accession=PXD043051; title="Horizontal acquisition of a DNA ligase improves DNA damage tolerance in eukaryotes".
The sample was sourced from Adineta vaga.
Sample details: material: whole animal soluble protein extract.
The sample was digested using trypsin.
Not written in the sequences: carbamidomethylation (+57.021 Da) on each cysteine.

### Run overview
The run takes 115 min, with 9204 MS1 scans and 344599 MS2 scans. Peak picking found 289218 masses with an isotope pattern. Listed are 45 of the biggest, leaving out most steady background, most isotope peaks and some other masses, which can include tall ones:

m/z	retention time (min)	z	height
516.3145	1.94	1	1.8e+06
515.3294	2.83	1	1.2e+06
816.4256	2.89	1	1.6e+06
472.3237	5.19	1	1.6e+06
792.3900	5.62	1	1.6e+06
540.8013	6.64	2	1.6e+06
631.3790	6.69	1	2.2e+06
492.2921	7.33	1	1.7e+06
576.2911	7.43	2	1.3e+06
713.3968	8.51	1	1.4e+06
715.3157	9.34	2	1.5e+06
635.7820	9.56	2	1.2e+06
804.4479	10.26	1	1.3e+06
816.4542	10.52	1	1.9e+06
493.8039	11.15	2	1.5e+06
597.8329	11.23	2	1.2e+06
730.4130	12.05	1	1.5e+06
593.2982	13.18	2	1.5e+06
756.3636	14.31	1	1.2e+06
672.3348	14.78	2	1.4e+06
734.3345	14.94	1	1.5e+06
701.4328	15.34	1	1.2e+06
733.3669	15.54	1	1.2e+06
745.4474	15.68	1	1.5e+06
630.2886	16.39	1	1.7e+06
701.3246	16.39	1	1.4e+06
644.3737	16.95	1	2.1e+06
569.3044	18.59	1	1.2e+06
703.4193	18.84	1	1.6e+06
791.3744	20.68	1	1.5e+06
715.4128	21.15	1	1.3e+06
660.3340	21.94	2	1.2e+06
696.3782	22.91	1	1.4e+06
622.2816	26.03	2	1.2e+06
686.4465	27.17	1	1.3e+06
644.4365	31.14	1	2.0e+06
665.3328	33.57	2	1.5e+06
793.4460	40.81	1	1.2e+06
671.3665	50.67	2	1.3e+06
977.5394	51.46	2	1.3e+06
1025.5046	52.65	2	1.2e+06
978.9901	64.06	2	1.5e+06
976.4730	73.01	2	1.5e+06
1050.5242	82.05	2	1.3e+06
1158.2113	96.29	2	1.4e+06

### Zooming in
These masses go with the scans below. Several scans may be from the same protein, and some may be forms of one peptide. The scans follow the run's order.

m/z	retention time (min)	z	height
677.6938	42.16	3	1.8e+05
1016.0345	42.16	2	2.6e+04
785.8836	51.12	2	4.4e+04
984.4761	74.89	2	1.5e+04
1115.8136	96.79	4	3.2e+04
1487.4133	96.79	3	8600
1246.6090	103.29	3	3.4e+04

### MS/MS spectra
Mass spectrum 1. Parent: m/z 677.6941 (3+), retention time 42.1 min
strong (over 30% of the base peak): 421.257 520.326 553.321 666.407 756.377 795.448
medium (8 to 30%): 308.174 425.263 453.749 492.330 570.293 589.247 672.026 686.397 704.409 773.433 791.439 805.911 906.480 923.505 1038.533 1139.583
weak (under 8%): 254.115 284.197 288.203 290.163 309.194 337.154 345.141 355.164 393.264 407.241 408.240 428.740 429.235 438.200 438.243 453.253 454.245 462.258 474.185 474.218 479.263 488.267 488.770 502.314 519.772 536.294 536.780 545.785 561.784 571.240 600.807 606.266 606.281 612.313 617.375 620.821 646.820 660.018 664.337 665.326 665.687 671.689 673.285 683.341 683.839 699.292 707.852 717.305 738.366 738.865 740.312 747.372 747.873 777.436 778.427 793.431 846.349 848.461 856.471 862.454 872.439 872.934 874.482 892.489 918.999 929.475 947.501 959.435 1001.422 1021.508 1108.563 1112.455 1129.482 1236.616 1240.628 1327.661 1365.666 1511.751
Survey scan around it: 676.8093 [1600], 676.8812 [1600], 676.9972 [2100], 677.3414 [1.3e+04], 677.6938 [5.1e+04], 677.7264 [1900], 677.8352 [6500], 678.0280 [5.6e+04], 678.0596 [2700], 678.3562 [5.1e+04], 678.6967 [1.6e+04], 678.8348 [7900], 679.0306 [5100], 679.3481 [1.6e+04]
Call: HGLLVPSSTTDQELQHIR, very high, 99%
Annotation:
520.33 → b5+
756.38 → y13++
666.41 → y5+
553.32 → y4+
421.26 → b4+
795.45 → y6+
1038.53 → y8+
923.51 → y7+
492.33 → a5+
308.17 → b3+
425.26 → y3+
906.48 → y7-NH3+
1139.58 → y9+
704.41 → b7+
791.44 → b8+
589.25 → internal PSSTTD
672.03 → p-H2O+++ 13C
570.29 → y9++
773.43 → b8-H2O+
805.91 → y14++
453.75 → y7-NH3++
686.40 → b7-H2O+
892.49 → b9+
874.48 → b9-H2O+
747.87 → y13-H2O++ 13C
284.20 → internal GLL
1108.56 → b11+
664.34 → y11++
393.26 → a4+
488.77 → b10-H2O++ 13C
1021.51 → y8-NH3+
488.27 → b10-H2O++
519.77 → y8++
462.26 → y7++
671.69 → p-H2O+++
707.85 → y12++
408.24 → y3-NH3+
620.82 → y10++
747.37 → y13-H2O++
288.20 → y2+
1240.63 → y10+
561.78 → y9-NH3++
947.50 → y17++
290.16 → b3-H2O+
536.29 → y4-NH3+
777.44 → y6-H2O+
502.31 → b5-H2O+
862.45 → y15++
872.93 → b16++ 13C
1511.75 → y13+
683.84 → b13++ 13C
778.43 → y6-NH3+
617.38 → b6+
474.19 → internal TDQE
453.25 → y7-H2O++
1236.62 → b12+
683.34 → b13++
1327.66 → y11+
872.44 → b16++
919.00 → y16++
545.79 → b11-H2O++
1365.67 → b13+
474.22 → internal PSSTT
345.14 → internal TDQ
309.19 → b6++

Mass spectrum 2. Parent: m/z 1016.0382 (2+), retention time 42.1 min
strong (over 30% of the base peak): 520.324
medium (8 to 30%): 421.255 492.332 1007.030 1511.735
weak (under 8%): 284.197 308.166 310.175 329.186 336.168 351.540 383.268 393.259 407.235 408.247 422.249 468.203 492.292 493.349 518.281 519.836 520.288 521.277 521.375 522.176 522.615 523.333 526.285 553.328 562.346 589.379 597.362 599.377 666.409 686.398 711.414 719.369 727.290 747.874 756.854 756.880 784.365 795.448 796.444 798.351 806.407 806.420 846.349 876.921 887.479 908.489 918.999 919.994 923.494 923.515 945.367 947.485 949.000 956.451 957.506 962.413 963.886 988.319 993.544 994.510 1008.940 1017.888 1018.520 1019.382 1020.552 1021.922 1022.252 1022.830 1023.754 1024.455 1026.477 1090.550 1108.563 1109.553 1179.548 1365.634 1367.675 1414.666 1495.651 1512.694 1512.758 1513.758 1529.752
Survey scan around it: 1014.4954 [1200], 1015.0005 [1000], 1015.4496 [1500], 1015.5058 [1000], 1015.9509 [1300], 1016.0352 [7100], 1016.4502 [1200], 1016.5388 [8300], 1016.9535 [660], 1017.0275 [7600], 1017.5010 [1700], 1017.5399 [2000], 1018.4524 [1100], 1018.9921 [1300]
The same neutral mass as scan 1, at another charge and at about the same time. The peaks in common include that scan's b5+, b11+, y4+, y5+, y6+, y7+, y13+ and y16++.
Call: HGLLVPSSTTDQELQHIR, very high, 99%
Annotation:
520.32 → b5+
421.26 → b4+
1511.74 → y13+
492.33 → a5+
1007.03 → p-H2O++
308.17 → b3+
923.52 → y7+
553.33 → y4+
666.41 → y5+
747.87 → y13-NH3++
383.27 → internal GLLV
1414.67 → y12+
795.45 → y6+
919.00 → y16++
284.20 → internal GLL
1090.55 → b11-H2O+
393.26 → a4+
1108.56 → b11+
492.29 → internal LQHI
599.38 → b6-H2O+
686.40 → b7-H2O+
993.54 → b10+

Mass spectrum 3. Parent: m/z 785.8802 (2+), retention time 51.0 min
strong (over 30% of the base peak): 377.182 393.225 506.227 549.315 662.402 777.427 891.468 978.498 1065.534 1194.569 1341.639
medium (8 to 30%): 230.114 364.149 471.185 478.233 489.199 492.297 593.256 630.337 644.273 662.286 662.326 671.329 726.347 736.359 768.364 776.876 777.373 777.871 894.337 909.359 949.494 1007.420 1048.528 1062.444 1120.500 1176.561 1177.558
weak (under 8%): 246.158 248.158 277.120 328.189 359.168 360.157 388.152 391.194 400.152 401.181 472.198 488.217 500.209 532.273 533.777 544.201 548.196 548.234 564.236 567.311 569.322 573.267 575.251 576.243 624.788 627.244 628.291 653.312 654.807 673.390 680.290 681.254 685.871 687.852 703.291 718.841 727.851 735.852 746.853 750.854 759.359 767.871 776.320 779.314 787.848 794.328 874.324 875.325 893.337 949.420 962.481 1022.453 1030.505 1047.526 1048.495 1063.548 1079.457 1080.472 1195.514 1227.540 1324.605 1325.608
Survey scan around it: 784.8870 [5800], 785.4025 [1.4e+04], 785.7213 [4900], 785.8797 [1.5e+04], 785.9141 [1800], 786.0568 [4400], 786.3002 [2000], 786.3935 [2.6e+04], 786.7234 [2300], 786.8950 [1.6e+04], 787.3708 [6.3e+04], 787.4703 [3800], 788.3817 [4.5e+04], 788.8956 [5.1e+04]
Call: TQFESSNDIGVFAR, very high, 99%
Annotation:
1065.53 → y10+
549.32 → y5+
393.23 → y3+
1341.64 → y12+
1194.57 → y11+
978.50 → y9+
662.40 → y6+
891.47 → y8+
377.18 → b3+
506.23 → b4+
777.43 → y7+
230.11 → b2+
777.87 → p-NH3++ 13C
671.33 → y12++
777.37 → p-NH3++
478.23 → a4+
909.36 → b8+
1177.56 → y11-NH3+
593.26 → b5+
1176.56 → y11-H2O+
662.33 → y12-H2O++
776.88 → p-H2O++
492.30 → y4+
364.15 → internal FES
662.29 → b6-H2O+
489.20 → b4-NH3+
1062.44 → b10-NH3+
726.35 → y13-H2O++
575.25 → b5-H2O+
360.16 → b3-NH3+
1022.45 → b9+
488.22 → b4-H2O+
794.33 → b7+
1325.61 → b12+
246.16 → y2+
1047.53 → y10-H2O+
359.17 → b3-H2O+
680.29 → b6+
1079.46 → b10+
1324.61 → y12-NH3+
277.12 → internal FE
1048.50 → y10-NH3+
776.32 → b7-H2O+

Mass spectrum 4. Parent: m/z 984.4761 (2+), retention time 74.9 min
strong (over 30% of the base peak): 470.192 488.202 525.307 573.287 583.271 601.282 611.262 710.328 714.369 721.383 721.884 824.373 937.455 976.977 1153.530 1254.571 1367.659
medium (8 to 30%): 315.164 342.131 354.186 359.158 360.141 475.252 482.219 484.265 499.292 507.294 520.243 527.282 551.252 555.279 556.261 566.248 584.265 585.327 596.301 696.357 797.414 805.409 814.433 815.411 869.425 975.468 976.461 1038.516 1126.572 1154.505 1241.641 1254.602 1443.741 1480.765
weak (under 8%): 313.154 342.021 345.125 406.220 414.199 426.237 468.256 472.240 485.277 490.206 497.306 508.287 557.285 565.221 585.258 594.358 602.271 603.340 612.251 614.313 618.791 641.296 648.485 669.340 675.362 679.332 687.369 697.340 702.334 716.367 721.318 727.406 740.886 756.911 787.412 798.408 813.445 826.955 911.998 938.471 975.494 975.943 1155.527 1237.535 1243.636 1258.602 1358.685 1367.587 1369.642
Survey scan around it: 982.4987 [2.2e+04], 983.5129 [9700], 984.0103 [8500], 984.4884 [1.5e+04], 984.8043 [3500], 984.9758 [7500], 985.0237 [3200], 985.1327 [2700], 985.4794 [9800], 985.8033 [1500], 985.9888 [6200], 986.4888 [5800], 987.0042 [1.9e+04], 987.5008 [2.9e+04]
Call: ETEQILTDTLNVECFR, very high, 99%
Annotation:
601.28 → b5+
488.20 → b4+
714.37 → b6+
611.26 → y4+
1254.57 → y10+
824.37 → y6+
470.19 → b4-H2O+
1367.66 → y11+
583.27 → b5-H2O+
1153.53 → y9+
573.29 → a5+
937.46 → y7+
710.33 → y5+
584.27 → b5-NH3+
482.22 → y3+
815.41 → b7+
696.36 → b6-H2O+
1038.52 → y8+
359.16 → internal TEQ
1480.77 → y12+
1126.57 → b10-H2O+
360.14 → b3+
975.47 → p-H2O++
869.43 → y14++
797.41 → b7-H2O+
342.13 → b3-H2O+
618.79 → y10-H2O++
740.89 → y12++
697.34 → b6-NH3+
472.24 → internal TEQI
1237.54 → y10-NH3+
1258.60 → b11+

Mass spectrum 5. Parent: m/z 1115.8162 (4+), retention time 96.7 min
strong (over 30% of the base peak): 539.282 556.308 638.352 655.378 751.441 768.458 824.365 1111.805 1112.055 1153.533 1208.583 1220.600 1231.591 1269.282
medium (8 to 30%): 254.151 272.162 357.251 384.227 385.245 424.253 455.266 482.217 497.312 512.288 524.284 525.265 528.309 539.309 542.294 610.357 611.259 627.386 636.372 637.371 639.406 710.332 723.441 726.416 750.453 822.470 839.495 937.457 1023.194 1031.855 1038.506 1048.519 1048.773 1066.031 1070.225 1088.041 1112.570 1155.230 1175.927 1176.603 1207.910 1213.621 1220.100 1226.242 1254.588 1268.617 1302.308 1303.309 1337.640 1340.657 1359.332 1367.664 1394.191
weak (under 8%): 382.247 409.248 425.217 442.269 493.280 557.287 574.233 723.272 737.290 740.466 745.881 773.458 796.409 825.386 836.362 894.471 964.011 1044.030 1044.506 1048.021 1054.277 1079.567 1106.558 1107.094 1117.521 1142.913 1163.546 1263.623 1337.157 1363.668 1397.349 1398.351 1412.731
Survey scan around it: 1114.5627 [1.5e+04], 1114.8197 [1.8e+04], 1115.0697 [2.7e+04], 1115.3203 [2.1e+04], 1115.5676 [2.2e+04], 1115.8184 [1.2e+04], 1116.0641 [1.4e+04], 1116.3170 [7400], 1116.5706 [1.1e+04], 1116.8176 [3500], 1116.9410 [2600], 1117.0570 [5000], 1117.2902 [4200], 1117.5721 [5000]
Relative to scan 4, this peptide measures about 2492.30 Da heavier. Recurring here: scan 4's y4+, y5+, y6+, y7+, y8+, y9+, y10+ and y11+.
Call: LSALGNVIACNDYVALIHPDLDKETEQILTDTLNVECFR, very high, 99%
Annotation:
655.38 → b7+
638.35 → b7-NH3+
1269.28 → y32+++
751.44 → b8-NH3+
539.28 → b6-NH3+
824.37 → y6+
1231.59 → y31+++
768.46 → b8+
556.31 → b6+
1153.53 → y9+
637.37 → b7-H2O+
1268.62 → y21++
1207.91 → y30+++
384.23 → internal LGNV
1048.52 → y17++
710.33 → y5+
254.15 → b3-H2O+
611.26 → y4+
627.39 → a7+
1254.59 → y10+
937.46 → y7+
1359.33 → y35+++
1038.51 → y8+
385.25 → b4+
482.22 → y3+
272.16 → b3+
822.47 → b9-NH3+
750.45 → b8-H2O+
839.50 → b9+
1302.31 → y33+++
1031.86 → b28+++
1367.66 → y11+
357.25 → a4+
1220.10 → y20++
424.25 → b5-H2O+
1048.02 → y36++++
1337.16 → y22++
442.27 → b5+
740.47 → a8+

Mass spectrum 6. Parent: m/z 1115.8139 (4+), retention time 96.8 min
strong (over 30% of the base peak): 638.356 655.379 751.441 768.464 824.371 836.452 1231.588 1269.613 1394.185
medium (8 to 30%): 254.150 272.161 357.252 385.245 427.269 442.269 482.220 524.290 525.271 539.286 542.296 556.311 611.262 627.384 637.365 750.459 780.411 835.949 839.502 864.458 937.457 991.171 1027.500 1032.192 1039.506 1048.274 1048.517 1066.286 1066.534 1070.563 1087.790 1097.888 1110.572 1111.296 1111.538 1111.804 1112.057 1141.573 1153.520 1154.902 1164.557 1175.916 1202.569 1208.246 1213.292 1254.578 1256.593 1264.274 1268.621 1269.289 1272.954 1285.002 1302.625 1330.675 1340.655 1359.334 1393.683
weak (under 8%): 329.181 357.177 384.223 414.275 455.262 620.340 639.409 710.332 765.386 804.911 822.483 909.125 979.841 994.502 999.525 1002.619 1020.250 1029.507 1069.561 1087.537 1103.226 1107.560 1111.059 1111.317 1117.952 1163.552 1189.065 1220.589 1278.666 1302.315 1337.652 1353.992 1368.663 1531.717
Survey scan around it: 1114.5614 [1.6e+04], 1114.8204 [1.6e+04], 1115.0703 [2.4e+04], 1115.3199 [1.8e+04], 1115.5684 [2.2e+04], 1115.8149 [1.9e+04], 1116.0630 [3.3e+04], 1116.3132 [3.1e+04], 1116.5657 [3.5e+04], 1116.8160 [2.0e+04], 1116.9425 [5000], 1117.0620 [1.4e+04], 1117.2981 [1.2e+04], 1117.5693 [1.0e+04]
Same precursor as scan 5 and at about the same time. Recurring here: that scan's y9+, y10+, y17++, y21++, y31+++, y32+++, y33+++ and y35+++.
Call: LSALGNVIACNDYVALIHPDLDKETEQILTDTLNVECFR, very high, 99%
Annotation:
638.36 → b7-NH3+
655.38 → b7+
768.46 → b8+
1394.19 → y23++ 13C
824.37 → y6+
751.44 → b8-NH3+
1231.59 → y31+++
1254.58 → y10+
539.29 → b6-NH3+
1359.33 → y35+++
611.26 → y4+
1048.52 → y17++
482.22 → y3+
1269.29 → y32+++
357.25 → a4+
1268.62 → y21++
556.31 → b6+
839.50 → b9+
1153.52 → y9+
637.37 → b7-H2O+
1393.68 → y23++
254.15 → b3-H2O+
750.46 → b8-H2O+
937.46 → y7+
627.38 → a7+
385.25 → b4+
442.27 → b5+
1141.57 → b31+++
1111.30 → p-H2O++++
1039.51 → y17-H2O++
1087.79 → y38++++ 13C
272.16 → b3+
1111.54 → p-NH3++++
329.18 → internal TLN
1087.54 → y38++++
1069.56 → b29+++
414.28 → a5+
710.33 → y5+
1103.23 → b30+++
384.22 → internal LGNV
804.91 → y13++
1302.32 → y33+++
822.48 → b9-NH3+
999.53 → b10+

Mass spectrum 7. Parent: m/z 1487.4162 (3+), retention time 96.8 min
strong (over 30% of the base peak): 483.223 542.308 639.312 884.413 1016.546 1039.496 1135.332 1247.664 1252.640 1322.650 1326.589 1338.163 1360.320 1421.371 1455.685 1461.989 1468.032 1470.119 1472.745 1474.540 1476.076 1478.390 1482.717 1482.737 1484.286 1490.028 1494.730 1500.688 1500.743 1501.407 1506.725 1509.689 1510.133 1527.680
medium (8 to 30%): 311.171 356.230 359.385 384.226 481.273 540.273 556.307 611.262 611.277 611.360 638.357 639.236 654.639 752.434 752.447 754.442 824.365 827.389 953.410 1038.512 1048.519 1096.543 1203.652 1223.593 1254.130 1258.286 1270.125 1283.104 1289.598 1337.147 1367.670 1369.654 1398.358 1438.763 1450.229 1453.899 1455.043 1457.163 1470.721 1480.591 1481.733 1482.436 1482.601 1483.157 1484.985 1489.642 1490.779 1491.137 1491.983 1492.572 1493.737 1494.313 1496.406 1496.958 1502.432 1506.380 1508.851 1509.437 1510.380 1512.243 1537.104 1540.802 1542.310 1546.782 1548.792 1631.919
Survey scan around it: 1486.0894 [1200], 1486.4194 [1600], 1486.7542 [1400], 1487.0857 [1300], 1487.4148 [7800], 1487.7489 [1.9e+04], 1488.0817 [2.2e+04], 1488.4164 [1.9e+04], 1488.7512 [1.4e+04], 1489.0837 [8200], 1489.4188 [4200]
The same neutral mass as scan 6, in a different charge state and at about the same time. The peaks in common include scan 6's b6+, y4+, y6+ and y17++.
Call: LSALGNVIACNDYVALIHPDLDKETEQILTDTLNVECFR, low, 60%
Annotation:
1472.75 → b14-H2O+
1039.50 → y17-H2O++
1481.73 → p-NH3+++
1367.67 → y11+
611.26 → y4+
1048.52 → y17++
556.31 → b6+
1337.15 → y22++
1450.23 → y24++
1038.51 → y8+
638.36 → b7-NH3+
824.37 → y6+
1096.54 → b11-NH3+

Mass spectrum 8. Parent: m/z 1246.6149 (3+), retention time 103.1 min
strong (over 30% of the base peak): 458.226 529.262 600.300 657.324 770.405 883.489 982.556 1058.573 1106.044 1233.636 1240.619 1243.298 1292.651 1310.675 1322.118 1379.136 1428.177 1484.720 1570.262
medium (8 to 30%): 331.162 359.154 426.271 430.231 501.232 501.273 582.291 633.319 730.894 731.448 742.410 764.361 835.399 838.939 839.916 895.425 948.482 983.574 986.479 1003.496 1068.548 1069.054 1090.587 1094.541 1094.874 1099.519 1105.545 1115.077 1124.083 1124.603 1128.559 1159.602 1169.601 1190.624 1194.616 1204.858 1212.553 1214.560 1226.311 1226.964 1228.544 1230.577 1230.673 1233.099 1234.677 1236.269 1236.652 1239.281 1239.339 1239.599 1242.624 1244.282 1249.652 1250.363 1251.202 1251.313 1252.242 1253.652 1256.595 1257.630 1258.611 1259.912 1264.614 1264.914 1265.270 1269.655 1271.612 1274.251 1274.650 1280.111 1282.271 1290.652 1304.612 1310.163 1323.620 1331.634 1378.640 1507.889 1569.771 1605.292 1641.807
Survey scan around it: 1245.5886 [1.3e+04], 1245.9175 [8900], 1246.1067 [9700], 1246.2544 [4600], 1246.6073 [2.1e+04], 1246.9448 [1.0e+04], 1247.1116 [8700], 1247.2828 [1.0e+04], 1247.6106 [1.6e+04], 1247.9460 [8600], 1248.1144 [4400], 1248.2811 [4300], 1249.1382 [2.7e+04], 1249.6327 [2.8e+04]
Call: GSDVVAAGLLVNDWMGFCGLDTTAHEISVIESVFK, low, 45%; else GSDVIGAGLLVNDWMGFCGLDTTAHEISVIESVFK, low, 45%
More than one sequence is compatible with the scan.
Annotation, taking the likeliest candidate:
883.49 → b10+
770.41 → b9+
529.26 → b6+
982.56 → b11+
657.32 → b8+
1428.18 → y25++
600.30 → b7+
458.23 → b5+
1570.26 → y28++ 13C
1240.62 → p-H2O+++
1484.72 → y26++
331.16 → a4+
1105.55 → y20++
1605.29 → y29++
359.15 → b4+
1569.77 → y28++
1003.50 → y18++
1378.64 → y24++
430.23 → a5+
742.41 → a9+
582.29 → b7-H2O+

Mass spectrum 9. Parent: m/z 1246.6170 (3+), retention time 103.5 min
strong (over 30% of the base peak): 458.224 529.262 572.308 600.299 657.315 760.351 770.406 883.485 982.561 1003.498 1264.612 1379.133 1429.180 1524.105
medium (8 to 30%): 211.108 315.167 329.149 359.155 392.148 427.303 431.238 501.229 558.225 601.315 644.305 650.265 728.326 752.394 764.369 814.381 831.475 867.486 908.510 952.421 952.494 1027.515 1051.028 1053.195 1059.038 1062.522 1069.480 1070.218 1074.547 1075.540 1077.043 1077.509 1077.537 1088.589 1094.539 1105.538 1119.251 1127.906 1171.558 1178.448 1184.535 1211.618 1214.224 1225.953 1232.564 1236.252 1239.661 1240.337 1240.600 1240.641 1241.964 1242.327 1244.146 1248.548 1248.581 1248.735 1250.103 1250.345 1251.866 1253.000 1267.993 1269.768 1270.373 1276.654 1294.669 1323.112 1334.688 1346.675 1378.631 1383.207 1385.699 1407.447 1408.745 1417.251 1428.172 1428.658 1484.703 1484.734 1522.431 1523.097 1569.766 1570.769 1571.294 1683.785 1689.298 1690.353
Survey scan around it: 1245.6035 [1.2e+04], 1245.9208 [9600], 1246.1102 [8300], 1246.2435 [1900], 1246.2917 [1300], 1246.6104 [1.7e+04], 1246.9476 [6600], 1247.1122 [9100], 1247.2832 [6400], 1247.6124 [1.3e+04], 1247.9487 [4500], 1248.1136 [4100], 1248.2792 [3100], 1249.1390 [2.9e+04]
Call: GSDVIGAGLLVNDWMGFCGLDTTAHEISVIESVFK, low, 50%; else GSDVVAAGLLVNDWMGFCGLDTTAHEISVIESVFK, low, 40%
More than one sequence is compatible with the scan.
Annotation, taking the likeliest candidate:
883.49 → b10+
770.41 → b9+
600.30 → b7+
982.56 → b11+
657.32 → b8+
1003.50 → y18++
529.26 → b6+
1105.54 → y20++
1378.63 → y24++
1484.70 → y26++
752.39 → b9-H2O+
359.16 → b4+
1077.54 → y19++ 13C
1240.60 → p-H2O+++
908.51 → y8+
1211.62 → b13+
1690.35 → y31++
1077.04 → y19++
1428.17 → y25++
1569.77 → y28++

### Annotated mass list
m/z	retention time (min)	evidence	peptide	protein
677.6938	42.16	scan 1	HGLLVPSSTTDQELQHIR	a variant or close relative of EIF6
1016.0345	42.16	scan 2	HGLLVPSSTTDQELQHIR	a variant or close relative of EIF6
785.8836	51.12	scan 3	TQFESSNDIGVFAR	EIF6
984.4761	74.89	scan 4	ETEQILTDTLNVECFR	a variant or close relative of EIF6
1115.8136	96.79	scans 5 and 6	LSALGNVIACNDYVALIHPDLDKETEQILTDTLNVECFR	a variant or close relative of EIF6
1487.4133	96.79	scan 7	LSALGNVIACNDYVALIHPDLDKETEQILTDTLNVECFR (uncertain)	a variant or close relative of EIF6, if the peptide is right
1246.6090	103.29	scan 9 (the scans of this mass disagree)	GSDVIGAGLLVNDWMGFCGLDTTAHEISVIESVFK (uncertain)	-

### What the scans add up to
- Scans 1, 2, 3, 4, 5 and 6: 4 peptides of Eukaryotic translation initiation factor 6 (EIF6, A0A814GM82, Adineta steineri) or of its close relatives. Scans 7 and 8 may belong here too.